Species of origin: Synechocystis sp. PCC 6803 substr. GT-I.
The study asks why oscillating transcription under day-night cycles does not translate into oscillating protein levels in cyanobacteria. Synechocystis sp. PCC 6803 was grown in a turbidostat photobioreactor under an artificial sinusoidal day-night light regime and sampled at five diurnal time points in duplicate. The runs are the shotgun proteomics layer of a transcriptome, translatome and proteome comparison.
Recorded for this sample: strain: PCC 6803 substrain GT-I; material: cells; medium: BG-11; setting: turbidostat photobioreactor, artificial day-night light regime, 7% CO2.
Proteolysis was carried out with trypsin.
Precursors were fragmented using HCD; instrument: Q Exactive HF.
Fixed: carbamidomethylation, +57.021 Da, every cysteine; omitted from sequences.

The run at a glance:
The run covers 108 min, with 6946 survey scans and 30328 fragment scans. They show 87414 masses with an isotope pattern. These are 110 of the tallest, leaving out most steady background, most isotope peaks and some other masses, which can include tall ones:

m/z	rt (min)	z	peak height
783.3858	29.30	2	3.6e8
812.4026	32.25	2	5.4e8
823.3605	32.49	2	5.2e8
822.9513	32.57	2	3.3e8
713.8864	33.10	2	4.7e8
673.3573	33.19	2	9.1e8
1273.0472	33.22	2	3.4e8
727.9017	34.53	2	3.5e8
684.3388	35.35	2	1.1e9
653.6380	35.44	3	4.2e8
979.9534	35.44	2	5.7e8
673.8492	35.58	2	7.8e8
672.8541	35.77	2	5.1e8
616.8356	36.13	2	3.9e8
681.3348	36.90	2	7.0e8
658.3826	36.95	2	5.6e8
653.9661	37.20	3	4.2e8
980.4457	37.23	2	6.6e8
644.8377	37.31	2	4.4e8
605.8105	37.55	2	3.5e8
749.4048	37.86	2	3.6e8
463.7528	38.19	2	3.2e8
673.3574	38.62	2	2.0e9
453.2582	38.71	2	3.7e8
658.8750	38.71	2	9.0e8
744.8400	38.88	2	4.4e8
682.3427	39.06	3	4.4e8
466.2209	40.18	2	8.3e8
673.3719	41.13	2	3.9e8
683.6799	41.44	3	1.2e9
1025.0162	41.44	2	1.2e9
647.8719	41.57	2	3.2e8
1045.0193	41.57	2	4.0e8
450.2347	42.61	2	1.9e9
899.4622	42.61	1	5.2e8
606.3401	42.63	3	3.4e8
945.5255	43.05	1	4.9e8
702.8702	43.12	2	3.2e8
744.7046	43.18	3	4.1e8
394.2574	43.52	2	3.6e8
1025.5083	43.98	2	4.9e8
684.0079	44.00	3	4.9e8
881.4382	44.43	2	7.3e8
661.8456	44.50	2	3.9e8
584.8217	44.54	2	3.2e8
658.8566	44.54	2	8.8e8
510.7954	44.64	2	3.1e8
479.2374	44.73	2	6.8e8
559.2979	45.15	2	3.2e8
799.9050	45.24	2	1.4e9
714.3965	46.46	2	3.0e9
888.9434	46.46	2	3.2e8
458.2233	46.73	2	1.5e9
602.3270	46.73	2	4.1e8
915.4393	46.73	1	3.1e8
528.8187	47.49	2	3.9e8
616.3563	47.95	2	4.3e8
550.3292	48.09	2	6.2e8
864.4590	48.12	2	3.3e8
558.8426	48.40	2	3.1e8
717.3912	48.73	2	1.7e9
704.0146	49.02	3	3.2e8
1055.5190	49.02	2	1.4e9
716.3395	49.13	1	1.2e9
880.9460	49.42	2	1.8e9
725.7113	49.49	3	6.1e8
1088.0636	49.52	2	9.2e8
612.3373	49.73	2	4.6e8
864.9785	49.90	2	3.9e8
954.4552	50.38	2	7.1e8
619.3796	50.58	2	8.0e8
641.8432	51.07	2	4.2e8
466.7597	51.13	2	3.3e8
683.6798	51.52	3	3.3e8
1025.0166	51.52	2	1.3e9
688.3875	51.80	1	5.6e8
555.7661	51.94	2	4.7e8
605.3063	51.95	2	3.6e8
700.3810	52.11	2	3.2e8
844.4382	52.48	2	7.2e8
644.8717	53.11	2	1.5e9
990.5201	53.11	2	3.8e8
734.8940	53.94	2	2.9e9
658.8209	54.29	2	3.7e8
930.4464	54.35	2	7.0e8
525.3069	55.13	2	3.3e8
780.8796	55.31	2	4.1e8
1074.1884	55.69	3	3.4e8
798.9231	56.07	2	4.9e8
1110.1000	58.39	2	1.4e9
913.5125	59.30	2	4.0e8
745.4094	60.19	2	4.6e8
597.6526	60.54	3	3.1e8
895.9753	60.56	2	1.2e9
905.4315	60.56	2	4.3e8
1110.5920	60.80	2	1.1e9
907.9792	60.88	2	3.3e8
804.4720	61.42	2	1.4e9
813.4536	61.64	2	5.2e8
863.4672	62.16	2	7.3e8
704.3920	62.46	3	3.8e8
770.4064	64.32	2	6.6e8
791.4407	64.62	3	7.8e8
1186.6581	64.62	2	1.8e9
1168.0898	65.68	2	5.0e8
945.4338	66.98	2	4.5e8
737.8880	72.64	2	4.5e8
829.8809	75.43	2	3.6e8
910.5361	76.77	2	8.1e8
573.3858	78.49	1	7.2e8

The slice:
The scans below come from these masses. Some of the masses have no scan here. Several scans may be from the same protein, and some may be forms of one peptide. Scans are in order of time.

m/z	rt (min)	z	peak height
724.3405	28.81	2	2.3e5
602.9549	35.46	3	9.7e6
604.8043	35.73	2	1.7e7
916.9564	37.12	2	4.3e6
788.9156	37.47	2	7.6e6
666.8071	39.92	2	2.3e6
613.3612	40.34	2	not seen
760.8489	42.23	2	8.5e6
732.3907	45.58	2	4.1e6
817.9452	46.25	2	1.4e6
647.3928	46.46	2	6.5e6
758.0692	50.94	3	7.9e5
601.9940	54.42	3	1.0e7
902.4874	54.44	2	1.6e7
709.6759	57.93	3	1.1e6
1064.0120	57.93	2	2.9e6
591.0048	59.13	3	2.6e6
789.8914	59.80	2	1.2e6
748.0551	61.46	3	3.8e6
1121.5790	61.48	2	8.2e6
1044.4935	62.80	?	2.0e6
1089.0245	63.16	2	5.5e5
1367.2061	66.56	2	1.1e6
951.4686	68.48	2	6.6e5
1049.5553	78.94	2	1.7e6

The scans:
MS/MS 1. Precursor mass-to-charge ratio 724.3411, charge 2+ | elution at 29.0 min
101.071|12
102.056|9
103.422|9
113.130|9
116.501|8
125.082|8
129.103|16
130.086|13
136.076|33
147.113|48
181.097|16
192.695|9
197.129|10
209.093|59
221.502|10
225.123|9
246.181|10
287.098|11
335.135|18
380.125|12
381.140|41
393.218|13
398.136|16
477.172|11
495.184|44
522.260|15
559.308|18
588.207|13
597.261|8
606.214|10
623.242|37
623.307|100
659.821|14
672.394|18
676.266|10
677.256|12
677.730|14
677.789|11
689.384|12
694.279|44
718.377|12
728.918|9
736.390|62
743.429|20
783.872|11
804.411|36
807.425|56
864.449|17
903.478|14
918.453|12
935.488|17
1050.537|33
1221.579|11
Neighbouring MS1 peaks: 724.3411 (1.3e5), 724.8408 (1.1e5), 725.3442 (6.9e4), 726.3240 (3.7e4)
Shortlist: {"EPGDNQALTEM(ox)VK": "99%"}
Source protein: Slr1103 protein (slr1103, P72747)
Assigned peaks:
| m/z | ion |
|---|---|
| 101.071 | immonium Q |
| 102.056 | a1 |
| 129.103 | y1-H2O |
| 130.086 | y1-NH3 |
| 147.113 | y1 |
| 209.093 | b2-H2O |
| 246.181 | y2 |
| 287.098 | internal GDN |
| 381.140 | b4-H2O |
| 393.218 | y3 |
| 495.184 | b5-H2O |
| 522.260 | y4 |
| 559.308 | y5-CH4SO |
| 623.242 | b6-H2O |
| 623.307 | y5 |
| 659.821 | y12++ |
| 672.394 | y6-CH4SO |
| 694.279 | b7-H2O |
| 718.377 | y6-H2O |
| 736.390 | y6 |
| 743.429 | y7-CH4SO |
| 807.425 | y7 |
| 918.453 | y8-NH3 |
| 935.488 | y8 |
| 1221.579 | y11 |

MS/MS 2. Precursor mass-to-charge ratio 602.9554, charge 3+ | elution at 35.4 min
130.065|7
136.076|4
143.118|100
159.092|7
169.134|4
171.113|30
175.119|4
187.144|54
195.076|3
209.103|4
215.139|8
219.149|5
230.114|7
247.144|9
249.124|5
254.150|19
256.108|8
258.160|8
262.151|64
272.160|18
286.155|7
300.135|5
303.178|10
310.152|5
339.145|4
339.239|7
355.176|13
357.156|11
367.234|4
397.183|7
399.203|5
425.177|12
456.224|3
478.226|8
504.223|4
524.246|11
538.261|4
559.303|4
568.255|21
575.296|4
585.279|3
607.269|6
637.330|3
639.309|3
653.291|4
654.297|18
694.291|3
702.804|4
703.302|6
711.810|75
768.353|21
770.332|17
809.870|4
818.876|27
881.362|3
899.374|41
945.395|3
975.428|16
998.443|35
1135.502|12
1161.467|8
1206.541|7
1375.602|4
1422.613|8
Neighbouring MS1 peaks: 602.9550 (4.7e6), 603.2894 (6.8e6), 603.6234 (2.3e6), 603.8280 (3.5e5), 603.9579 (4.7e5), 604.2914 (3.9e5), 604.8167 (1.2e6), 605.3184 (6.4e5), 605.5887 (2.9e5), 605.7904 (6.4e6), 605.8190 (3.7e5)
Shortlist: not identified

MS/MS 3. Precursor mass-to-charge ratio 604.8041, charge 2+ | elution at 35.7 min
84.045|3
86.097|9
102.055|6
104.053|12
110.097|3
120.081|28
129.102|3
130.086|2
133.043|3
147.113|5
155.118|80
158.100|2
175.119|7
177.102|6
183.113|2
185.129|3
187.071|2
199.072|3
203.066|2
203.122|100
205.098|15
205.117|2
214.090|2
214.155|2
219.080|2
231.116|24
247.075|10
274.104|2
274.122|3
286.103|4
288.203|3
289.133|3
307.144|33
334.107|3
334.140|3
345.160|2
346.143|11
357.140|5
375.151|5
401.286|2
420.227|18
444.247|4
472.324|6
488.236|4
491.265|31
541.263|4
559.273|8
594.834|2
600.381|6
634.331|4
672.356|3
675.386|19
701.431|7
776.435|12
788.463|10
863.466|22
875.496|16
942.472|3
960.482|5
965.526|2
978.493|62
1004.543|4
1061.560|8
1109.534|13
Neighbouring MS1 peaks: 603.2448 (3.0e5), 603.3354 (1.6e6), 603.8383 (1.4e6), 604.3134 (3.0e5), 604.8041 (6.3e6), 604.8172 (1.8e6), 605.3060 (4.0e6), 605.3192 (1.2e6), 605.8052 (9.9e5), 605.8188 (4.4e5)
Shortlist: {"VMDSTAIALCK": "99%"}
Source protein: Uridylate kinase (pyrH, P74457)
Assigned peaks:
| m/z | ion |
|---|---|
| 86.097 | immonium L/I |
| 104.053 | immonium M |
| 129.102 | y1-H2O |
| 130.086 | y1-NH3 |
| 133.043 | immonium C(cam) |
| 147.113 | y1 |
| 185.129 | internal AI |
| 203.066 | internal DS |
| 203.122 | a2 |
| 219.080 | internal MD-CO |
| 231.116 | b2 |
| 247.075 | internal MD |
| 274.122 | internal LC |
| 289.133 | y2-H2O |
| 307.144 | y2 |
| 334.107 | internal MDS |
| 345.160 | internal ALC |
| 346.143 | b3 |
| 375.151 | internal DSTA |
| 420.227 | y3 |
| 491.265 | y4 |
| 675.386 | y6 |
| 776.435 | y7 |
| 863.466 | y8 |
| 960.482 | y9-H2O |
| 978.493 | y9 |
| 1109.534 | y10 |
Probably mixed in: FGESSTQALIR (2+), giving y1 175.119, b2 205.098, y2 288.203, b3 334.140, y3 401.286, y4 472.324, y5 600.381, y6 701.431, y7 788.463, y8 875.496, y9 1004.543, y10 1061.560

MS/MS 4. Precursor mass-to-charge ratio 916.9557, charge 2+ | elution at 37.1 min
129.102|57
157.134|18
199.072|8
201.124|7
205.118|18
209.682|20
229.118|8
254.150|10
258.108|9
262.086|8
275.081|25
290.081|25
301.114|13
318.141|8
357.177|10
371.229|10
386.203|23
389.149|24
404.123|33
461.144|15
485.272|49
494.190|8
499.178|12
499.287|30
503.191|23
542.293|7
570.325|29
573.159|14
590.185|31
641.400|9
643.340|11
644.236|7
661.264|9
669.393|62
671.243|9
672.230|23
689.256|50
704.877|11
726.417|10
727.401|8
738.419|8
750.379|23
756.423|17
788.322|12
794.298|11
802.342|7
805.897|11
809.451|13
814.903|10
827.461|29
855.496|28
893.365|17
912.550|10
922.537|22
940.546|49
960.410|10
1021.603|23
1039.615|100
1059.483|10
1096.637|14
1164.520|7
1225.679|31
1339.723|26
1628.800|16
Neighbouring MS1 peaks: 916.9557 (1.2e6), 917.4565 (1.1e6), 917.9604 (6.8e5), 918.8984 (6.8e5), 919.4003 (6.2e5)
Shortlist: {"AIKGEAVGTLVGENCEVS": "99%"}
Source protein: Uridylate kinase (pyrH, P74457)
Assigned peaks:
| m/z | ion |
|---|---|
| 157.134 | a2 |
| 201.124 | internal EV-CO |
| 205.118 | y2 |
| 229.118 | internal EV |
| 258.108 | internal GEA |
| 262.086 | internal CE-CO |
| 275.081 | internal NC |
| 290.081 | internal CE |
| 301.114 | internal GEN |
| 357.177 | internal GEAV |
| 371.229 | internal VGTL |
| 386.203 | internal KGEA |
| 389.149 | internal CEV |
| 404.123 | internal ENC |
| 461.144 | internal GENC |
| 494.190 | y4 |
| 499.287 | b5 |
| 503.191 | internal NCEV |
| 570.325 | b6 |
| 641.400 | a7 |
| 669.393 | b7 |
| 726.417 | b8 |
| 750.379 | b15++ |
| 794.298 | y7 |
| 805.897 | b16-H2O++ |
| 809.451 | b9-H2O |
| 814.903 | b16++ |
| 827.461 | b9 |
| 893.365 | y8 |
| 912.550 | a10 |
| 922.537 | b10-H2O |
| 940.546 | b10 |
| 1021.603 | b11-H2O |
| 1039.615 | b11 |
| 1096.637 | b12 |
| 1164.520 | y11 |
| 1225.679 | b13 |
| 1339.723 | b14 |
| 1628.800 | b16 |

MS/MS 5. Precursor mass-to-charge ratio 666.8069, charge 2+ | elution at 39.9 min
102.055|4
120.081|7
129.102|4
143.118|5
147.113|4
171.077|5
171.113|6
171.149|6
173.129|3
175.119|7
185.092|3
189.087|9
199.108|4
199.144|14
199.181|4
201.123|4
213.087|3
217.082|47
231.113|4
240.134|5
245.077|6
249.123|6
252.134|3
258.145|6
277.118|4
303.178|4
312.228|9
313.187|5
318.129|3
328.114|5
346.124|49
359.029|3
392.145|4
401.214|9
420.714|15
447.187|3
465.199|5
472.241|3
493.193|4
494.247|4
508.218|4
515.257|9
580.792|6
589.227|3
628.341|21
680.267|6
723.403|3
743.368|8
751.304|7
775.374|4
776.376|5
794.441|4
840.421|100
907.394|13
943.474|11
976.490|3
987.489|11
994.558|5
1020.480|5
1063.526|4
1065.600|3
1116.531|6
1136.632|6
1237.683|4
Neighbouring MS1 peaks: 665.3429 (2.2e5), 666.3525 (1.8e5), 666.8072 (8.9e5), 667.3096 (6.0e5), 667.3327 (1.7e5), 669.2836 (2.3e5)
Shortlist: {"TDEFPDINPER": "99%"}
Source protein: Low-affinity Na(+)/H(+) antiporter NhaS1 (nhaS1, P73863)
Assigned peaks:
| m/z | ion |
|---|---|
| 102.055 | immonium E |
| 120.081 | immonium F |
| 175.119 | y1 |
| 185.092 | internal PD-CO |
| 189.087 | a2 |
| 213.087 | internal PD |
| 217.082 | b2 |
| 245.077 | internal DE |
| 249.123 | internal EF-CO |
| 277.118 | internal EF |
| 318.129 | a3 |
| 328.114 | b3-H2O |
| 346.124 | b3 |
| 392.145 | internal DEF |
| 401.214 | y3 |
| 420.714 | y7++ |
| 465.199 | a4 |
| 493.193 | b4 |
| 494.247 | y8++ |
| 515.257 | y4 |
| 628.341 | y5 |
| 743.368 | y6 |
| 840.421 | y7 |
| 987.489 | y8 |
| 1116.531 | y9 |
Probably mixed in: VVLIGVAGDSGCGK (2+), giving y1 147.113, b2 199.144, b3 312.228, y5 508.218, y7 680.267, y8 751.304, y10 907.394, y11 1020.480

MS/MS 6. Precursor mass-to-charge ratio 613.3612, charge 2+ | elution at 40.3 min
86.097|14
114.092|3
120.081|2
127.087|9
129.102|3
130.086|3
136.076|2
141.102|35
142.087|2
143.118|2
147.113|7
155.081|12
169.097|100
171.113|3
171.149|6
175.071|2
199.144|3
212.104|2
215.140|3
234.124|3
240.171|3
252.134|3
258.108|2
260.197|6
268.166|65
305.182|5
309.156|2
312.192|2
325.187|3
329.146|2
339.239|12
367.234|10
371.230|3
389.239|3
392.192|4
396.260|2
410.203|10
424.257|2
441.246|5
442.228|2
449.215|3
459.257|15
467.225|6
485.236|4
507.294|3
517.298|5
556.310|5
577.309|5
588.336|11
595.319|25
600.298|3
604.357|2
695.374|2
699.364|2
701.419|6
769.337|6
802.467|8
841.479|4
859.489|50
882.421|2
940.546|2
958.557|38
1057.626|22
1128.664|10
Shortlist: {"PAVVGTIAQEIK": "99%"}
Source protein: Uridylate kinase (pyrH, P74457)
Assigned peaks:
| m/z | ion |
|---|---|
| 86.097 | immonium L/I |
| 129.102 | y1-H2O |
| 130.086 | y1-NH3 |
| 141.102 | a2 |
| 143.118 | internal AV-CO |
| 147.113 | y1 |
| 169.097 | b2 |
| 171.113 | internal AV |
| 171.149 | internal VV-CO |
| 199.144 | internal VV |
| 215.140 | internal TI |
| 240.171 | a3 |
| 258.108 | internal QE |
| 260.197 | y2 |
| 268.166 | b3 |
| 329.146 | internal AQE |
| 339.239 | a4 |
| 367.234 | b4 |
| 371.230 | y3-H2O |
| 389.239 | y3 |
| 396.260 | a5 |
| 424.257 | b5 |
| 442.228 | internal IAQE |
| 507.294 | b6-H2O |
| 517.298 | y4 |
| 588.336 | y5 |
| 604.357 | parent-H2O++ |
| 701.419 | y6 |
| 802.467 | y7 |
| 841.479 | y8-H2O |
| 859.489 | y8 |
| 940.546 | y9-H2O |
| 958.557 | y9 |
| 1057.626 | y10 |
| 1128.664 | y11 |

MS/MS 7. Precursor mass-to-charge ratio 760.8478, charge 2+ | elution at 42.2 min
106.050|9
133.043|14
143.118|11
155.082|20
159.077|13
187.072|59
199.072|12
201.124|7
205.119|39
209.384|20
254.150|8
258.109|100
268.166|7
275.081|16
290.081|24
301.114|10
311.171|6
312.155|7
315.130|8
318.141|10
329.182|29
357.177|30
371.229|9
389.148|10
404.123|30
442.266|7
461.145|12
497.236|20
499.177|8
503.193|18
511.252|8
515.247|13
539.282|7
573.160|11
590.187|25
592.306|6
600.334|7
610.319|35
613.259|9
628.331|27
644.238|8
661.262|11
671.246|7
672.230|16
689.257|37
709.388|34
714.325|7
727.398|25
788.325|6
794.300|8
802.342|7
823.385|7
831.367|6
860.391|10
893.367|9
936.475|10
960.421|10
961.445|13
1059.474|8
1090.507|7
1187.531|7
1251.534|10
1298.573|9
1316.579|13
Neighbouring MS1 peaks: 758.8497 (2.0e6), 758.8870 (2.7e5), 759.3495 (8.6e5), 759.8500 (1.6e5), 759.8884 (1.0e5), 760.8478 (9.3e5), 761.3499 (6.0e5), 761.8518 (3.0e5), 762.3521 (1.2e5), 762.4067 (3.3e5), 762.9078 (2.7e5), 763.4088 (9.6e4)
Compared with scan 4, this peptide measures about 312.22 Da lighter. The peaks in common include scan 4's y2, y7 and y8. Shifted by that mass: that scan's b5 to 187.072 (b2 here), b6 to 258.109 (b3 here), b7 to 357.177 (b4 here), b9 to 515.247 (b6 here), b10 to 628.331 (b7 here).
Shortlist: {"GEAVGTLVGENCEVS": "99%"}
Source protein: Uridylate kinase (pyrH, P74457)
Assigned peaks:
| m/z | ion |
|---|---|
| 106.050 | y1 |
| 133.043 | immonium C(cam) |
| 159.077 | a2 |
| 187.072 | b2 |
| 205.119 | y2 |
| 258.109 | b3 |
| 275.081 | internal NC |
| 290.081 | internal CE |
| 301.114 | internal GEN |
| 329.182 | a4 |
| 357.177 | b4 |
| 371.229 | internal VGTL |
| 389.148 | internal CEV |
| 404.123 | internal ENC |
| 461.145 | internal GENC |
| 497.236 | b6-H2O |
| 503.193 | internal NCEV |
| 515.247 | b6 |
| 600.334 | a7 |
| 610.319 | b7-H2O |
| 628.331 | b7 |
| 709.388 | b8-H2O |
| 727.398 | b8 |
| 794.300 | y7 |
| 893.367 | y8 |
| 1187.531 | b12 |
| 1298.573 | b13-H2O |
| 1316.579 | b13 |

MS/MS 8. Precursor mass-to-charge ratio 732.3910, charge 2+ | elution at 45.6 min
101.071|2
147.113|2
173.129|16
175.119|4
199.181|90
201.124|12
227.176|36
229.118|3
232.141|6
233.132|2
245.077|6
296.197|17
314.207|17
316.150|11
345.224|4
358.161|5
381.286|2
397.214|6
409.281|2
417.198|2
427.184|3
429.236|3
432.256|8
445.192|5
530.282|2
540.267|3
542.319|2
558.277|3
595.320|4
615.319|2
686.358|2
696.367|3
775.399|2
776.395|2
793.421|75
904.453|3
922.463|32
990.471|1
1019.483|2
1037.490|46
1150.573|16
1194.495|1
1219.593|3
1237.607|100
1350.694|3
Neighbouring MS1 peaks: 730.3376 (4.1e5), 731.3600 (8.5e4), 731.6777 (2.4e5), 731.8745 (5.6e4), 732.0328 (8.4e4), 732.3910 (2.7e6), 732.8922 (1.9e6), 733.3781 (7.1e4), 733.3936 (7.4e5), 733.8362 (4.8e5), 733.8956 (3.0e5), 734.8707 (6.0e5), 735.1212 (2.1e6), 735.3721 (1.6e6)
Shortlist: {"IISLDEPTYSIGR": "99%"}
Source protein: Slr1103 protein (slr1103, P72747)
Assigned peaks:
| m/z | ion |
|---|---|
| 173.129 | internal IS-CO |
| 175.119 | y1 |
| 199.181 | a2 |
| 201.124 | internal IS |
| 227.176 | b2 |
| 229.118 | internal LD |
| 232.141 | y2 |
| 245.077 | internal DE |
| 296.197 | b3-H2O |
| 314.207 | b3 |
| 316.150 | internal SLD |
| 345.224 | y3 |
| 358.161 | internal LDE |
| 397.214 | y7++ |
| 409.281 | b4-H2O |
| 429.236 | internal ISLD |
| 432.256 | y4 |
| 445.192 | internal SLDE |
| 542.319 | b5 |
| 595.320 | y5 |
| 696.367 | y6 |
| 776.395 | y7-NH3 |
| 793.421 | y7 |
| 904.453 | y8-H2O |
| 922.463 | y8 |
| 1019.483 | y9-H2O |
| 1037.490 | y9 |
| 1150.573 | y10 |
| 1219.593 | y11-H2O |
| 1237.607 | y11 |
| 1350.694 | y12 |

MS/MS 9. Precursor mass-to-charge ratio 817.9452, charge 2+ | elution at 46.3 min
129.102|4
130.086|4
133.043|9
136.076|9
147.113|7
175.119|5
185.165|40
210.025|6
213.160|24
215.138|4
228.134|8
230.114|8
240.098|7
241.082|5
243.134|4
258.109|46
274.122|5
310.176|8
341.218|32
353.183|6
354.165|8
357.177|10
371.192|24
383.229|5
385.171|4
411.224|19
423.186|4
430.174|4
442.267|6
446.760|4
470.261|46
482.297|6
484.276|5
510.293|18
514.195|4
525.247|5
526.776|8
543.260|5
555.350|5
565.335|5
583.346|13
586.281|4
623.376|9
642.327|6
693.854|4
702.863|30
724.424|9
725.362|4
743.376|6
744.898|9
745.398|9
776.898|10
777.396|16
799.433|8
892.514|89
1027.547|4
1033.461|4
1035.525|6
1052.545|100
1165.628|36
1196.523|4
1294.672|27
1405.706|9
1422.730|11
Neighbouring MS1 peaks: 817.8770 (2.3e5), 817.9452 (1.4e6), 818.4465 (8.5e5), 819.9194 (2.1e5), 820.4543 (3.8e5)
Shortlist: {"LVQEICPATIVTYK": "99%"}
Source protein: Sll0071 protein (sll0071, Q55134)
Assigned peaks:
| m/z | ion |
|---|---|
| 129.102 | y1-H2O |
| 130.086 | y1-NH3 |
| 133.043 | immonium C(cam) |
| 136.076 | immonium Y |
| 147.113 | y1 |
| 185.165 | a2 |
| 213.160 | b2 |
| 215.138 | internal TI |
| 228.134 | internal VQ |
| 230.114 | internal QE-CO |
| 240.098 | internal QE-H2O |
| 243.134 | internal EI |
| 258.109 | internal QE |
| 274.122 | internal IC |
| 310.176 | y2 |
| 341.218 | b3 |
| 353.183 | internal QEI-H2O |
| 357.177 | internal VQE |
| 371.192 | internal QEI |
| 383.229 | internal PATI |
| 411.224 | y3 |
| 430.174 | internal CPAT |
| 442.267 | a4 |
| 446.760 | y8++ |
| 470.261 | b4 |
| 482.297 | internal PATIV |
| 510.293 | y4 |
| 526.776 | y9++ |
| 555.350 | a5 |
| 565.335 | b5-H2O |
| 583.346 | b5 |
| 623.376 | y5 |
| 702.863 | y12-H2O++ |
| 724.424 | y6 |
| 725.362 | b6-H2O |
| 743.376 | b6 |
| 892.514 | y8 |
| 1035.525 | y9-NH3 |
| 1052.545 | y9 |
| 1165.628 | y10 |
| 1294.672 | y11 |
| 1405.706 | y12-NH3 |
| 1422.730 | y12 |

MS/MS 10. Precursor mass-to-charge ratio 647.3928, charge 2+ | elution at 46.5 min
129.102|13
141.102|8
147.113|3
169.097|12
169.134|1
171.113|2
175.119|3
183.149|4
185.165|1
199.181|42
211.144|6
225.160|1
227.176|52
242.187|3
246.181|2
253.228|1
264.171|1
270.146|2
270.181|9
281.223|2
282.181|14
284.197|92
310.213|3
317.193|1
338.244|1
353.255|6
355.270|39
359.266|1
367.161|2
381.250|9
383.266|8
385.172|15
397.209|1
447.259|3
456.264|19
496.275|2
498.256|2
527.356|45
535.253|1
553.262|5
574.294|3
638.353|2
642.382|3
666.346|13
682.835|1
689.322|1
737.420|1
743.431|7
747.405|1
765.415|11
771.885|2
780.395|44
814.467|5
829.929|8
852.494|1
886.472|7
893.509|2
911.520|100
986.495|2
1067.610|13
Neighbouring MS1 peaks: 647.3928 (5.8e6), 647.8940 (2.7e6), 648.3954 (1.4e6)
Shortlist: {"ILGVPATDPALVK": "99%"}
Source protein: Squalene-hopene-cyclase (shc, P73914)
Assigned peaks:
| m/z | ion |
|---|---|
| 129.102 | y1-H2O |
| 141.102 | internal PA-CO |
| 147.113 | y1 |
| 169.097 | internal PA |
| 171.113 | internal LG |
| 199.181 | a2 |
| 227.176 | b2 |
| 246.181 | y2 |
| 270.146 | internal PAT |
| 270.181 | internal LGV |
| 282.181 | internal PAL |
| 284.197 | b3 |
| 355.270 | a4 |
| 359.266 | y3 |
| 381.250 | internal PALV |
| 383.266 | b4 |
| 385.172 | internal PATD |
| 397.209 | internal DPAL |
| 447.259 | y9-H2O++ |
| 456.264 | y9++ |
| 527.356 | y5 |
| 553.262 | internal PATDPA |
| 642.382 | y6 |
| 743.431 | y7 |
| 814.467 | y8 |
| 893.509 | y9-H2O |
| 911.520 | y9 |
| 1067.610 | y11 |

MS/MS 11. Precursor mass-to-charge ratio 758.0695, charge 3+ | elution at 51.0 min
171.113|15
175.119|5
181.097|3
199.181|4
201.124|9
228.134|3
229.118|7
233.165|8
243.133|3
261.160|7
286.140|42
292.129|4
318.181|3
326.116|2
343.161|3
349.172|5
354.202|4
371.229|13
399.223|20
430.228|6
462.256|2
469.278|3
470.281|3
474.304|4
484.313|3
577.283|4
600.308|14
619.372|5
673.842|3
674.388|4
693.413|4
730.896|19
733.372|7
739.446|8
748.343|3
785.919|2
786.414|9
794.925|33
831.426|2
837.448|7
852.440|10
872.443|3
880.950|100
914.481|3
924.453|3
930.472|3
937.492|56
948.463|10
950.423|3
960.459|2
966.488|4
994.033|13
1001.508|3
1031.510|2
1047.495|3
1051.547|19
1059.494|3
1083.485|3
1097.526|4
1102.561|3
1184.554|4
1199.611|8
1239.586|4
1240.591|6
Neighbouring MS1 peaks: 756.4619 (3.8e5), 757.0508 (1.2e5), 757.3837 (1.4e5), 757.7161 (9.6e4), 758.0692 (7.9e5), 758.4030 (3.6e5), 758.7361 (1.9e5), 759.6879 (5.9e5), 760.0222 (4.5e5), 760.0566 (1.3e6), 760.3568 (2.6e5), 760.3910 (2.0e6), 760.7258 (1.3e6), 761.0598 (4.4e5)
Shortlist: {"GLDLIGDQPQRLEYAELVSR": "99%"}
Source protein: Low-affinity Na(+)/H(+) antiporter NhaS1 (nhaS1, P73863)
Assigned peaks:
| m/z | ion |
|---|---|
| 171.113 | b2 |
| 175.119 | y1 |
| 201.124 | internal LD-CO |
| 229.118 | internal LD |
| 243.133 | internal LE |
| 286.140 | b3 |
| 371.229 | a4 |
| 399.223 | b4 |
| 474.304 | y4 |
| 674.388 | y6 |
| 730.896 | y12++ |
| 785.919 | y13-H2O++ |
| 786.414 | y13-NH3++ |
| 794.925 | y13++ |
| 837.448 | y7 |
| 852.440 | y14++ |
| 872.443 | y15-NH3++ |
| 880.950 | y15++ |
| 937.492 | y16++ |
| 966.488 | y8 |
| 994.033 | y17++ |
| 1051.547 | y18++ |
Probably mixed in: FLVNEVQTVYQSQGVDISDK (3+), giving b2 261.160, y3 349.172, y4 462.256, y5 577.283, y7 733.372, y9 948.463, y11 1239.586

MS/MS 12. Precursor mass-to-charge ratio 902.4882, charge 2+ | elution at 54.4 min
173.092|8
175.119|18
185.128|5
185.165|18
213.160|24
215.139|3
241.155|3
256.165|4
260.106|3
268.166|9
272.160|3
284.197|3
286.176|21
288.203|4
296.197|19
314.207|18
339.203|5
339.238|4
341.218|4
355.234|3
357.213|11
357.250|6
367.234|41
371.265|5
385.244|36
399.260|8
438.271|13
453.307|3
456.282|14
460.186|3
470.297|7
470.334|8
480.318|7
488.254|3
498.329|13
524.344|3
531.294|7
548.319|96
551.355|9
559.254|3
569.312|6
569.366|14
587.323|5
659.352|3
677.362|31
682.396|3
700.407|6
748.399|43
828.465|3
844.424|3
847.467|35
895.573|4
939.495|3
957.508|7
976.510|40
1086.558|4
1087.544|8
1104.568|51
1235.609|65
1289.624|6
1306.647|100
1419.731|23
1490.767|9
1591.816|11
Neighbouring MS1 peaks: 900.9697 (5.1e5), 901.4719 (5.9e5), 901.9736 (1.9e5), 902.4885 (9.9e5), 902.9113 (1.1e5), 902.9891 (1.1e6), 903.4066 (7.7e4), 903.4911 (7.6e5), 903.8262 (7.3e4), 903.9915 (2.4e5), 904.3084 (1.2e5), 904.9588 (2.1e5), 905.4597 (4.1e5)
Shortlist: {"VLTAIAMQEVAEPYIR": "99%"}
Source protein: Uridylate kinase (pyrH, P74457)
Assigned peaks:
| m/z | ion |
|---|---|
| 173.092 | internal TA |
| 175.119 | y1 |
| 185.128 | internal AI |
| 185.165 | a2 |
| 213.160 | b2 |
| 215.139 | internal LT |
| 256.165 | internal AIA |
| 260.106 | internal MQ |
| 268.166 | internal LTA-H2O |
| 286.176 | internal LTA |
| 288.203 | y2 |
| 296.197 | b3-H2O |
| 314.207 | b3 |
| 357.213 | internal TAIA |
| 357.250 | a4 |
| 367.234 | b4-H2O |
| 385.244 | b4 |
| 399.260 | internal LTAI |
| 460.186 | internal AMQE |
| 470.334 | a5 |
| 480.318 | b5-H2O |
| 498.329 | b5 |
| 531.294 | y4-NH3 |
| 548.319 | y4 |
| 551.355 | b6-H2O |
| 569.366 | b6 |
| 659.352 | y5-H2O |
| 677.362 | y5 |
| 682.396 | b7-H2O |
| 700.407 | b7 |
| 748.399 | y6 |
| 828.465 | b8 |
| 847.467 | y7 |
| 939.495 | b9-H2O |
| 957.508 | b9 |
| 976.510 | y8 |
| 1086.558 | y9-H2O |
| 1087.544 | y9-NH3 |
| 1104.568 | y9 |
| 1235.609 | y10 |
| 1289.624 | y11-NH3 |
| 1306.647 | y11 |
| 1419.731 | y12 |
| 1490.767 | y13 |
| 1591.816 | y14 |

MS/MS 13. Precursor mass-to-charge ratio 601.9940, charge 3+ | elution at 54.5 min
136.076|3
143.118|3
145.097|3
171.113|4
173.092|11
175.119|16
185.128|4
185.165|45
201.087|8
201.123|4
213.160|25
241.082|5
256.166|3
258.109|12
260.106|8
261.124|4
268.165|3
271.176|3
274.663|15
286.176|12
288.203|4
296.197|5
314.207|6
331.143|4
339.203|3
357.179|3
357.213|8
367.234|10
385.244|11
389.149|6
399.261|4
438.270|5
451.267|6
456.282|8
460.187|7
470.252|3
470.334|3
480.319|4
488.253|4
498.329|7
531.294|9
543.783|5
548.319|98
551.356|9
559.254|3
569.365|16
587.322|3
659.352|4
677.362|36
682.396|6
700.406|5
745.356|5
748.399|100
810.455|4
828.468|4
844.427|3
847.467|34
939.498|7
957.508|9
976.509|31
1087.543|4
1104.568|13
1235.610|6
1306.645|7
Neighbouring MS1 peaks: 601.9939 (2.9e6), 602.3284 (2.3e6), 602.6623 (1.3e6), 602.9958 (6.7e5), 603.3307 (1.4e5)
The same neutral mass as scan 12, at another charge and at about the same time. The peaks in common include scan 12's y4, y5, y6, y7, y8, y9, y10 and y11.
Shortlist: {"VLTAIAMQEVAEPYIR": "99%"}
Source protein: Uridylate kinase (pyrH, P74457)
Assigned peaks:
| m/z | ion |
|---|---|
| 136.076 | immonium Y |
| 143.118 | internal VA-CO |
| 145.097 | internal TA-CO |
| 171.113 | internal VA |
| 173.092 | internal TA |
| 175.119 | y1 |
| 185.128 | internal AI |
| 185.165 | a2 |
| 201.087 | internal AE |
| 213.160 | b2 |
| 256.166 | internal AIA |
| 258.109 | internal QE |
| 260.106 | internal MQ |
| 261.124 | internal PY |
| 268.165 | internal LTA-H2O |
| 271.176 | y2-NH3 |
| 274.663 | y4++ |
| 286.176 | internal LTA |
| 288.203 | y2 |
| 296.197 | b3-H2O |
| 314.207 | b3 |
| 331.143 | internal AMQ |
| 357.179 | internal QEV |
| 357.213 | internal TAIA |
| 367.234 | b4-H2O |
| 385.244 | b4 |
| 389.149 | internal MQE |
| 399.261 | internal LTAI |
| 451.267 | y3 |
| 460.187 | internal AMQE |
| 470.334 | a5 |
| 480.319 | b5-H2O |
| 498.329 | b5 |
| 531.294 | y4-NH3 |
| 543.783 | y9-H2O++ |
| 548.319 | y4 |
| 551.356 | b6-H2O |
| 569.365 | b6 |
| 659.352 | y5-H2O |
| 677.362 | y5 |
| 682.396 | b7-H2O |
| 700.406 | b7 |
| 748.399 | y6 |
| 810.455 | b8-H2O |
| 828.468 | b8 |
| 847.467 | y7 |
| 939.498 | b9-H2O |
| 957.508 | b9 |
| 976.509 | y8 |
| 1087.543 | y9-NH3 |
| 1104.568 | y9 |
| 1235.610 | y10 |
| 1306.645 | y11 |

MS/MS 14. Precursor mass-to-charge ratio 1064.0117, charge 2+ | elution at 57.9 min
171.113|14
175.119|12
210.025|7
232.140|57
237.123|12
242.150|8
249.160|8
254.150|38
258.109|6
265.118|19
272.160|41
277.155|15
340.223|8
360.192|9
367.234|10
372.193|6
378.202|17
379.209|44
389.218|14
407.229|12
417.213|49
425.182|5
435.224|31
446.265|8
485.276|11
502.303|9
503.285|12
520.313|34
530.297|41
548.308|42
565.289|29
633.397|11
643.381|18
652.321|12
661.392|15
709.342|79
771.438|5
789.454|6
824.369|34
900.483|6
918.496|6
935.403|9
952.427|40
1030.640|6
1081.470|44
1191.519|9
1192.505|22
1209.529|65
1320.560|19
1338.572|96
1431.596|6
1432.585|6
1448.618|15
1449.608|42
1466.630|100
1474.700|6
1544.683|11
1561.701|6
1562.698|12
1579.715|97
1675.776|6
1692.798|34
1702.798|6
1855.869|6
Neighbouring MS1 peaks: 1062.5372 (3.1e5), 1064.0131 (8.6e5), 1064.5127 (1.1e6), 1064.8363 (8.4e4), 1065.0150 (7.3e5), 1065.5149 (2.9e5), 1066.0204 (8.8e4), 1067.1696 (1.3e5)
Shortlist: {"GLTYLLQEQEQDGSWFGR": "99%"}
Source protein: Squalene-hopene-cyclase (shc, P73914)
Assigned peaks:
| m/z | ion |
|---|---|
| 171.113 | b2 |
| 175.119 | y1 |
| 232.140 | y2 |
| 237.123 | internal TY-CO |
| 242.150 | internal LQ |
| 249.160 | internal YL-CO |
| 254.150 | b3-H2O |
| 258.109 | internal QE |
| 265.118 | internal TY |
| 272.160 | b3 |
| 277.155 | internal YL |
| 360.192 | internal LTY-H2O |
| 378.202 | internal LTY |
| 379.209 | y3 |
| 407.229 | a4 |
| 417.213 | b4-H2O |
| 435.224 | b4 |
| 520.313 | a5 |
| 530.297 | b5-H2O |
| 548.308 | b5 |
| 565.289 | y4 |
| 633.397 | a6 |
| 643.381 | b6-H2O |
| 652.321 | y5 |
| 661.392 | b6 |
| 709.342 | y6 |
| 771.438 | b7-H2O |
| 789.454 | b7 |
| 824.369 | y7 |
| 900.483 | b8-H2O |
| 918.496 | b8 |
| 935.403 | y8-NH3 |
| 952.427 | y8 |
| 1081.470 | y9 |
| 1191.519 | y10-H2O |
| 1192.505 | y10-NH3 |
| 1209.529 | y10 |
| 1320.560 | y11-H2O |
| 1338.572 | y11 |
| 1448.618 | y12-H2O |
| 1449.608 | y12-NH3 |
| 1466.630 | y12 |
| 1561.701 | y13-H2O |
| 1562.698 | y13-NH3 |
| 1579.715 | y13 |
| 1675.776 | y14-NH3 |
| 1692.798 | y14 |
| 1855.869 | y15 |

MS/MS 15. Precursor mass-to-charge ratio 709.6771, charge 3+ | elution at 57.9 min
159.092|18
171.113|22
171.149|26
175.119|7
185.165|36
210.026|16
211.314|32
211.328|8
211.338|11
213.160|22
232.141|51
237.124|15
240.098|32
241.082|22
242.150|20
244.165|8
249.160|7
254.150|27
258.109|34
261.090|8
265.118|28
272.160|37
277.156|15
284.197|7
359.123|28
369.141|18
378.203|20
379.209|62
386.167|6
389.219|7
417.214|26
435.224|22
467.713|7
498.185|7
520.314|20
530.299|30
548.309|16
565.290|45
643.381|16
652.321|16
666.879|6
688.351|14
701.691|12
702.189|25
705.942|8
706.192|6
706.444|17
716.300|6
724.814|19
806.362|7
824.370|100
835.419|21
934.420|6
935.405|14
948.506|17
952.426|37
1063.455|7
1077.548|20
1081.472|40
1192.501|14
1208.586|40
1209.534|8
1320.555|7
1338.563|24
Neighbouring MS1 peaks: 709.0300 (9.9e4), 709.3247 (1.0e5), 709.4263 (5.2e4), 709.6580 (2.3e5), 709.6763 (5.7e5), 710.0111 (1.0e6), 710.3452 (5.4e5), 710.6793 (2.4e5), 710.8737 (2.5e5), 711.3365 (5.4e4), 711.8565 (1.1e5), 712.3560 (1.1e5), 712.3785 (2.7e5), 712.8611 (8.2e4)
The same neutral mass as scan 14, at another charge and at about the same time. Recurring here: that scan's y3, y4, y5, y7, y8, y9, y10 and y11.
Shortlist: {"GLTYLLQEQEQDGSWFGR": "99%"}
Source protein: Squalene-hopene-cyclase (shc, P73914)
Assigned peaks:
| m/z | ion |
|---|---|
| 159.092 | immonium W |
| 171.113 | b2 |
| 175.119 | y1 |
| 232.141 | y2 |
| 237.124 | internal TY-CO |
| 240.098 | internal QE-H2O |
| 242.150 | internal LQ |
| 244.165 | a3 |
| 249.160 | internal YL-CO |
| 254.150 | b3-H2O |
| 258.109 | internal QE |
| 265.118 | internal TY |
| 272.160 | b3 |
| 277.156 | internal YL |
| 378.203 | internal LTY |
| 379.209 | y3 |
| 386.167 | internal QEQ |
| 417.214 | b4-H2O |
| 435.224 | b4 |
| 467.713 | y8-H2O++ |
| 520.314 | a5 |
| 530.299 | b5-H2O |
| 548.309 | b5 |
| 565.290 | y4 |
| 643.381 | b6-H2O |
| 652.321 | y5 |
| 724.814 | y12-H2O++ |
| 806.362 | y7-H2O |
| 824.370 | y7 |
| 934.420 | y8-H2O |
| 935.405 | y8-NH3 |
| 952.426 | y8 |
| 1063.455 | y9-H2O |
| 1081.472 | y9 |
| 1192.501 | y10-NH3 |
| 1209.534 | y10 |
| 1320.555 | y11-H2O |
| 1338.563 | y11 |

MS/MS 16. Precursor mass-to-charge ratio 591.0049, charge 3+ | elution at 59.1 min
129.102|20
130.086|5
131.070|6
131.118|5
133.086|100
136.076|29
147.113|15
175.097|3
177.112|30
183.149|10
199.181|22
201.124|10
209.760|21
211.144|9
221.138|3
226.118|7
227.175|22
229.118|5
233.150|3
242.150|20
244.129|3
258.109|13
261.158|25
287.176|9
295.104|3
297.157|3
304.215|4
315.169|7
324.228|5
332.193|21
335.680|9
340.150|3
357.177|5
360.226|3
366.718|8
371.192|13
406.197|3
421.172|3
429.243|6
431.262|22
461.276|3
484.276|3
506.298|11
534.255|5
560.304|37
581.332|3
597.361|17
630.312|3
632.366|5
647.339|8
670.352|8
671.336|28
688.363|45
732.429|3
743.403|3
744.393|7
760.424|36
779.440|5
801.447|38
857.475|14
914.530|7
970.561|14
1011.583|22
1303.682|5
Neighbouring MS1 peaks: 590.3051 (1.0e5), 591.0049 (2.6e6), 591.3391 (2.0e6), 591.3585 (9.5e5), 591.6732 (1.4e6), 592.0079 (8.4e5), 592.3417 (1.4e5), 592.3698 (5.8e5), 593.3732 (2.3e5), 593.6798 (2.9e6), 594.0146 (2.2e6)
Shortlist: {"LLLQEYPLLQEVANK": "99%"}
Source protein: Low-affinity Na(+)/H(+) antiporter NhaS1 (nhaS1, P73863)
Assigned peaks:
| m/z | ion |
|---|---|
| 129.102 | y1-H2O |
| 130.086 | y1-NH3 |
| 136.076 | immonium Y |
| 147.113 | y1 |
| 183.149 | internal PL-CO |
| 199.181 | a2 |
| 201.124 | internal EV-CO |
| 211.144 | internal PL |
| 227.175 | b2 |
| 229.118 | internal EV |
| 242.150 | internal LQ |
| 244.129 | y2-NH3 |
| 258.109 | internal QE |
| 261.158 | y2 |
| 315.169 | y3-NH3 |
| 324.228 | internal PLL |
| 332.193 | y3 |
| 335.680 | y6-H2O++ |
| 357.177 | internal QEV |
| 371.192 | internal LQE |
| 421.172 | internal QEY |
| 431.262 | y4 |
| 484.276 | internal LLQE |
| 506.298 | y9++ |
| 534.255 | internal LQEY |
| 560.304 | y5 |
| 581.332 | internal PLLQE |
| 597.361 | b5 |
| 670.352 | y6-H2O |
| 671.336 | y6-NH3 |
| 688.363 | y6 |
| 732.429 | a6 |
| 743.403 | b6-NH3 |
| 760.424 | b6 |
| 801.447 | y7 |
| 857.475 | b7 |
| 914.530 | y8 |
| 970.561 | b8 |
| 1011.583 | y9 |
| 1303.682 | y11 |

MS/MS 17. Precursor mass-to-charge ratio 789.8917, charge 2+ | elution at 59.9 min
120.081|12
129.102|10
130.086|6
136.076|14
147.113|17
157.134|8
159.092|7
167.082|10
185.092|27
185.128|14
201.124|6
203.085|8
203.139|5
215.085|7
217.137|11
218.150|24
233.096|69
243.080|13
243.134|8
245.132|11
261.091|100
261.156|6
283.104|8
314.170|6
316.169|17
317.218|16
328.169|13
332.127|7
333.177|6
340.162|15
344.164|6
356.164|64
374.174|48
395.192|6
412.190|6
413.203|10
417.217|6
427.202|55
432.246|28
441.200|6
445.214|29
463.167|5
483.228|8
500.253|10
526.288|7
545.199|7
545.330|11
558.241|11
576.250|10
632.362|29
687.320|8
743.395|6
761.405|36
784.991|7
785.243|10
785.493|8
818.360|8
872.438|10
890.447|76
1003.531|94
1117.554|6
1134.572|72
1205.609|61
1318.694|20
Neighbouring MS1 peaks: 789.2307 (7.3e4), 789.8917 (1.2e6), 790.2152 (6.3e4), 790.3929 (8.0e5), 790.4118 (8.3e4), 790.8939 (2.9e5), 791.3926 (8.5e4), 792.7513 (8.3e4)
Shortlist: {"EMLAMLEESIDVAK": "99%"}
Source protein: Slr1103 protein (slr1103, P72747)
Assigned peaks:
| m/z | ion |
|---|---|
| 129.102 | y1-H2O |
| 130.086 | y1-NH3 |
| 147.113 | y1 |
| 157.134 | internal LA-CO |
| 185.128 | internal LA |
| 201.124 | y2-NH3 |
| 203.085 | internal AM |
| 217.137 | internal ML-CO |
| 218.150 | y2 |
| 233.096 | a2 |
| 243.080 | b2-H2O |
| 243.134 | internal LE |
| 245.132 | internal ML |
| 261.091 | b2 |
| 316.169 | internal MLA |
| 317.218 | y3 |
| 356.164 | b3-H2O |
| 374.174 | b3 |
| 417.217 | a4 |
| 427.202 | b4-H2O |
| 432.246 | y4 |
| 445.214 | b4 |
| 545.330 | y5 |
| 558.241 | b5-H2O |
| 576.250 | b5 |
| 632.362 | y6 |
| 743.395 | y7-H2O |
| 761.405 | y7 |
| 872.438 | y8-H2O |
| 890.447 | y8 |
| 1003.531 | y9 |
| 1117.554 | y10-NH3 |
| 1134.572 | y10 |
| 1205.609 | y11 |
| 1318.694 | y12 |

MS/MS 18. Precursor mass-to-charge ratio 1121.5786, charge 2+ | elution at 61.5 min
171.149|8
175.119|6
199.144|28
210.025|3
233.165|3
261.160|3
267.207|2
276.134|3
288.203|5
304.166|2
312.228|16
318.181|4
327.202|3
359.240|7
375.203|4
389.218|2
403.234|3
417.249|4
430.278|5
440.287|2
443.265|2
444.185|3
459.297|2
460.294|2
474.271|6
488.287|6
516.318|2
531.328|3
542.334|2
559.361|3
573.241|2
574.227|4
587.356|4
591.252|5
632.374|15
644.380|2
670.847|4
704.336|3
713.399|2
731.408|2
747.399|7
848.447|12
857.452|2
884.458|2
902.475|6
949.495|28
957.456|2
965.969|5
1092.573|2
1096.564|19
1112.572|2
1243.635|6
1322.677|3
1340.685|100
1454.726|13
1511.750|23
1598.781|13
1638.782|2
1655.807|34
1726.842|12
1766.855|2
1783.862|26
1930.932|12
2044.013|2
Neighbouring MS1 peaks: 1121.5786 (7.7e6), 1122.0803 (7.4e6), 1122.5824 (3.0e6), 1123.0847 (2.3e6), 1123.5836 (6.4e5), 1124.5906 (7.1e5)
Shortlist: {"VVIFGAGSGNPFFTTDTTAALR": "99%"}
Source protein: Uridylate kinase (pyrH, P74457)
Assigned peaks:
| m/z | ion |
|---|---|
| 171.149 | a2 |
| 175.119 | y1 |
| 199.144 | b2 |
| 233.165 | internal IF-CO |
| 261.160 | internal IF |
| 276.134 | internal FGA |
| 288.203 | y2 |
| 312.228 | b3 |
| 318.181 | internal IFG |
| 359.240 | y3 |
| 389.218 | internal IFGA |
| 417.249 | internal VIFG |
| 430.278 | y4 |
| 459.297 | b4 |
| 516.318 | b5 |
| 531.328 | y5 |
| 559.361 | a6 |
| 587.356 | b6 |
| 632.374 | y6 |
| 644.380 | b7 |
| 670.847 | y12++ |
| 713.399 | b8-H2O |
| 731.408 | b8 |
| 747.399 | y7 |
| 848.447 | y8 |
| 884.458 | b10-H2O |
| 902.475 | b10 |
| 949.495 | y9 |
| 957.456 | y19-NH3++ |
| 965.969 | y19++ |
| 1096.564 | y10 |
| 1112.572 | parent-H2O++ |
| 1243.635 | y11 |
| 1322.677 | y12-H2O |
| 1340.685 | y12 |
| 1454.726 | y13 |
| 1511.750 | y14 |
| 1598.781 | y15 |
| 1638.782 | y16-NH3 |
| 1655.807 | y16 |
| 1726.842 | y17 |
| 1783.862 | y18 |
| 1930.932 | y19 |
| 2044.013 | y20 |

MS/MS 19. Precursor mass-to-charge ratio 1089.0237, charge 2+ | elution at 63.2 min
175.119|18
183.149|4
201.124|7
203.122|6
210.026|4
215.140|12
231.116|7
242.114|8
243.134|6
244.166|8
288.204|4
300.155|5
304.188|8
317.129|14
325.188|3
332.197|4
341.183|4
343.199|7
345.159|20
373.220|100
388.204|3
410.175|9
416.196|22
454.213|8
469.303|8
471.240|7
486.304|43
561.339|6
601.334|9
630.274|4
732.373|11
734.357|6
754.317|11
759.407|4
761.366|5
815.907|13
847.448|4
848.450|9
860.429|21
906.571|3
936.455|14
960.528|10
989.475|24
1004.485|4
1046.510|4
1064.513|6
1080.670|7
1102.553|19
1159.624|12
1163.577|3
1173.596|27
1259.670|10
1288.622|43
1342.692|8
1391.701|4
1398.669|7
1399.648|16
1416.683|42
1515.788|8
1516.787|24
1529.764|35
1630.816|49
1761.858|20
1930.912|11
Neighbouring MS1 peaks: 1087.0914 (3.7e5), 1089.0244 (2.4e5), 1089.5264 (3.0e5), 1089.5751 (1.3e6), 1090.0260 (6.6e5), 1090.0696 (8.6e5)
Shortlist: {"VMNAMTLQDALEQMDIPTR": "99%"}
Source protein: Uridylate kinase (pyrH, P74457)
Assigned peaks:
| m/z | ion |
|---|---|
| 175.119 | y1 |
| 203.122 | a2 |
| 215.140 | internal TL |
| 231.116 | b2 |
| 243.134 | internal LE |
| 300.155 | internal DAL |
| 317.129 | internal MNA |
| 325.188 | internal TLQ-H2O |
| 343.199 | internal TLQ |
| 345.159 | b3 |
| 373.220 | y3 |
| 388.204 | a4 |
| 416.196 | b4 |
| 486.304 | y4 |
| 601.334 | y5 |
| 630.274 | b6-H2O |
| 732.373 | y6 |
| 761.366 | b7 |
| 815.907 | y14++ |
| 860.429 | y7 |
| 989.475 | y8 |
| 1102.553 | y9 |
| 1173.596 | y10 |
| 1288.622 | y11 |
| 1398.669 | y12-H2O |
| 1399.648 | y12-NH3 |
| 1416.683 | y12 |
| 1529.764 | y13 |
| 1630.816 | y14 |
| 1761.858 | y15 |

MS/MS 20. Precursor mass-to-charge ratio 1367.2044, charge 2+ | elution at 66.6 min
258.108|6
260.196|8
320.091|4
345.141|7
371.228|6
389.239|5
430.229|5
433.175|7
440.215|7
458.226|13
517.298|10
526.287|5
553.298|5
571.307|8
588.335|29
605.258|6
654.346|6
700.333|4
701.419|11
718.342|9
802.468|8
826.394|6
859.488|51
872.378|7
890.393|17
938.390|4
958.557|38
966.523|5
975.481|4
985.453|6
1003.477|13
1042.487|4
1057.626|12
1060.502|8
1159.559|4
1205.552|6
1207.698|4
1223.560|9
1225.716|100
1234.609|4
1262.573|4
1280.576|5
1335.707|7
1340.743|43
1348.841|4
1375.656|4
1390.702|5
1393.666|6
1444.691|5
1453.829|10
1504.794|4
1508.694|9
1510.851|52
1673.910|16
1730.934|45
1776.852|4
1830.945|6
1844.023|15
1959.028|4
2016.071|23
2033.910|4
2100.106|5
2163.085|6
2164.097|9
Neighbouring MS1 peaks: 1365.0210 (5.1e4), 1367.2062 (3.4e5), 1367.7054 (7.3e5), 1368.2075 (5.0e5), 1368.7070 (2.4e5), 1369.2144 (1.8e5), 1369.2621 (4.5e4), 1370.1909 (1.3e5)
Against scan 6, this peptide measures about 1507.69 Da heavier. Shared peaks include that scan's y3, y4, y5, y6, y7, y8, y9 and y10.
Shortlist: {"LSGEALM(ox)GDLGYGIDPAVVGTIAQEIK": "99%"}
Source protein: Uridylate kinase (pyrH, P74457)
Assigned peaks:
| m/z | ion |
|---|---|
| 258.108 | internal QE |
| 260.196 | y2 |
| 320.091 | internal M(ox)GD |
| 345.141 | internal SGEA |
| 371.228 | y3-H2O |
| 389.239 | y3 |
| 430.229 | a5 |
| 433.175 | internal LM(ox)GD |
| 440.215 | b5-H2O |
| 458.226 | b5 |
| 517.298 | y4 |
| 553.298 | b6-H2O |
| 571.307 | b6 |
| 588.335 | y5 |
| 654.346 | b7-CH4SO |
| 700.333 | b7-H2O |
| 701.419 | y6 |
| 718.342 | b7 |
| 802.468 | y7 |
| 826.394 | b9-CH4SO |
| 859.488 | y8 |
| 872.378 | b9-H2O |
| 890.393 | b9 |
| 958.557 | y9 |
| 975.481 | a10 |
| 1003.477 | b10 |
| 1042.487 | b11-H2O |
| 1057.626 | y10 |
| 1060.502 | b11 |
| 1159.559 | b12-CH4SO |
| 1205.552 | b12-H2O |
| 1207.698 | y12-H2O |
| 1223.560 | b12 |
| 1225.716 | y12 |
| 1262.573 | b13-H2O |
| 1280.576 | b13 |
| 1340.743 | y13 |
| 1375.656 | b14-H2O |
| 1393.666 | b14 |
| 1444.691 | b15-CH4SO |
| 1453.829 | y14 |
| 1508.694 | b15 |
| 1510.851 | y15 |
| 1673.910 | y16 |
| 1730.934 | y17 |
| 1844.023 | y18 |
| 1959.028 | y19 |
| 2016.071 | y20 |
| 2163.085 | y21 |
| 2164.097 | y21 isotope |

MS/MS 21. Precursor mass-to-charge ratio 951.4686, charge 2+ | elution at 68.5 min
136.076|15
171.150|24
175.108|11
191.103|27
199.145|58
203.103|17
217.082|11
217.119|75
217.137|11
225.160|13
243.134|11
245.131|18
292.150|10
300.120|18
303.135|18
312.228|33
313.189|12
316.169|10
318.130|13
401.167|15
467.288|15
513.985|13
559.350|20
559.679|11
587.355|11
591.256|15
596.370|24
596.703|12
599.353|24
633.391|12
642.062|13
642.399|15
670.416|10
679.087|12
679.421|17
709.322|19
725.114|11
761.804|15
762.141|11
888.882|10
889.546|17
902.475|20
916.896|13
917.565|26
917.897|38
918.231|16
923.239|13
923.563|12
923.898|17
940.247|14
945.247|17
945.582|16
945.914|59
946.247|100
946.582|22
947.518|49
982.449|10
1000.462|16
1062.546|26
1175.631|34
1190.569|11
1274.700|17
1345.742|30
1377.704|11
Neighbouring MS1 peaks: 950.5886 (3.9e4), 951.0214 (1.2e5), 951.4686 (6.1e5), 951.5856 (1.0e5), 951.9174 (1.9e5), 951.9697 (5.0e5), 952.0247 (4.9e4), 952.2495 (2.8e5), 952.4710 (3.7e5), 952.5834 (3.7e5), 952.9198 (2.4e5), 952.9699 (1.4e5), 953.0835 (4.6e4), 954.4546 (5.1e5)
Compared with scan 18, the neutral mass is about 340.22 Da lighter. Shared peaks include scan 18's b2, b3, b6 and b10. Shifted by that mass: that scan's y5 to 191.103 (y2 here), y6 to 292.150 (y3 here), y12 to 1000.462 (y9 here).
Shortlist: {"VVIFGAGSGNPFFTTDTTA": "90%"}
Source protein: Uridylate kinase (pyrH, P74457)
Assigned peaks:
| m/z | ion |
|---|---|
| 171.150 | a2 |
| 191.103 | y2 |
| 199.145 | b2 |
| 292.150 | y3 |
| 312.228 | b3 |
| 587.355 | b6 |
| 591.256 | y6-H2O |
| 902.475 | b10 |
| 982.449 | y9-H2O |
| 1000.462 | y9 |

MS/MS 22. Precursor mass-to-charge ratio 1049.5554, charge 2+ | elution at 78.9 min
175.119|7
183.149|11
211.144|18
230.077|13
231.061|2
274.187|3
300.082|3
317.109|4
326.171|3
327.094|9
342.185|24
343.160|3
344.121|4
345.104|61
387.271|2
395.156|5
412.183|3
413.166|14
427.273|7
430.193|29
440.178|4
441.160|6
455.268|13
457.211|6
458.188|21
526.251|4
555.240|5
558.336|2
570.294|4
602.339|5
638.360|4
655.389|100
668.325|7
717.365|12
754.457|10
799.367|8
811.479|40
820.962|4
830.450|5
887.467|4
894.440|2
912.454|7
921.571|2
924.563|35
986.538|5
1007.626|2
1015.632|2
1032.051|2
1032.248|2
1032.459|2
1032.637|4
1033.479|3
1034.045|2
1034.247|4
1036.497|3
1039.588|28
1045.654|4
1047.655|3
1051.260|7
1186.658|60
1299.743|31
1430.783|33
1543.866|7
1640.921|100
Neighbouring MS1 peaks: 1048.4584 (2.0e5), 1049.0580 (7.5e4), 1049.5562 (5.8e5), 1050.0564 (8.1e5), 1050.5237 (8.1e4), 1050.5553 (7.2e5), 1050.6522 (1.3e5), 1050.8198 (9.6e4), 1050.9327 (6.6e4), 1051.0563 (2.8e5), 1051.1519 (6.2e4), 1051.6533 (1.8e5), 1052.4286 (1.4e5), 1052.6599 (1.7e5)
Shortlist: {"DNN(deam)IPIMIFDLGVPGNIVR": "50%", "DN(deam)NIPIMIFDLGVPGNIVR": "45%"}
The site of the modification is ambiguous.
Source protein: Uridylate kinase (pyrH, P74457)
Assigned peaks for the leading candidate:
| m/z | ion |
|---|---|
| 175.119 | y1 |
| 183.149 | internal IP-CO |
| 211.144 | internal IP |
| 230.077 | b2 |
| 274.187 | y2 |
| 317.109 | a3 |
| 326.171 | internal N(deam)IP |
| 327.094 | b3-H2O |
| 342.185 | internal PIM |
| 343.160 | internal NN(deam)I |
| 345.104 | b3 |
| 387.271 | y3 |
| 430.193 | a4 |
| 440.178 | b4-H2O |
| 441.160 | b4-NH3 |
| 455.268 | internal IPIM |
| 458.188 | b4 |
| 555.240 | b5 |
| 558.336 | y5 |
| 602.339 | internal PIMIF |
| 638.360 | y6-NH3 |
| 655.389 | y6 |
| 668.325 | b6 |
| 717.365 | internal PIMIFD |
| 754.457 | y7 |
| 799.367 | b7 |
| 811.479 | y8 |
| 820.962 | y15++ |
| 894.440 | b8-H2O |
| 912.454 | b8 |
| 924.563 | y9 |
| 1039.588 | y10 |
| 1186.658 | y11 |
| 1299.743 | y12 |
| 1430.783 | y13 |
| 1543.866 | y14 |
| 1640.921 | y15 |

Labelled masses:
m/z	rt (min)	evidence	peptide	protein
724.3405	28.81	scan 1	EPGDNQALTEM(ox)VK	Slr1103 protein (P72747)
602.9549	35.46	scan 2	unassigned	-
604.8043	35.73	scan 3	VMDSTAIALCK	pyrH
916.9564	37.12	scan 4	AIKGEAVGTLVGENCEVS	pyrH
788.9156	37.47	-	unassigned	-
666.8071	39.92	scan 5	TDEFPDINPER	nhaS1
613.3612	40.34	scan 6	PAVVGTIAQEIK	pyrH
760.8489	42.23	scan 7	GEAVGTLVGENCEVS	pyrH
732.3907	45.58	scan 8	IISLDEPTYSIGR	Slr1103 protein (P72747)
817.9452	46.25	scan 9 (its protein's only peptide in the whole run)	LVQEICPATIVTYK	Sll0071 protein (Q55134) (rests on one peptide)
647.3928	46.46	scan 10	ILGVPATDPALVK	shc
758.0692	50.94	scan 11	GLDLIGDQPQRLEYAELVSR	nhaS1
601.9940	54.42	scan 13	VLTAIAMQEVAEPYIR	pyrH
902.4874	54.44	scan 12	VLTAIAMQEVAEPYIR	pyrH
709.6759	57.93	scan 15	GLTYLLQEQEQDGSWFGR	shc
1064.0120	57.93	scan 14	GLTYLLQEQEQDGSWFGR	shc
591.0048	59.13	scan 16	LLLQEYPLLQEVANK	nhaS1
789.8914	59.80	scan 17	EMLAMLEESIDVAK	Slr1103 protein (P72747)
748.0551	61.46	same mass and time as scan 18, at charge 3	VVIFGAGSGNPFFTTDTTAALR	pyrH
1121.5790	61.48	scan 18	VVIFGAGSGNPFFTTDTTAALR	pyrH
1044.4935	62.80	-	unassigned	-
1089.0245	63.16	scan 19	VMNAMTLQDALEQMDIPTR	pyrH
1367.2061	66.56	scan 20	LSGEALM(ox)GDLGYGIDPAVVGTIAQEIK	pyrH
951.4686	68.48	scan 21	VVIFGAGSGNPFFTTDTTA	pyrH
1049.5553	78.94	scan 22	DNN(deam)IPIMIFDLGVPGNIVR (site uncertain)	pyrH

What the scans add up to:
- Scans 1, 8 and 17: 3 peptides of Slr1103 protein (slr1103, P72747). These scans cover residues 21-33 and 362-388 of its 706 residues.
- Scans 3, 4, 6, 7, 12, 13, 18, 19, 20, 21 and 22: 10 peptides of Uridylate kinase (pyrH, P74457). These scans cover residues 30-56, 99-133, 145-166 and 213-260 of its 260 residues.
- Scans 5, 11 and 16: 3 peptides of Low-affinity Na(+)/H(+) antiporter NhaS1 (nhaS1, P73863). These scans cover residues 406-425, 439-449 and 470-484 of its 527 residues.
- Scans 10, 14 and 15: 2 peptides of Squalene-hopene-cyclase (shc, P73914). These scans cover residues 106-118 and 479-496 of its 647 residues.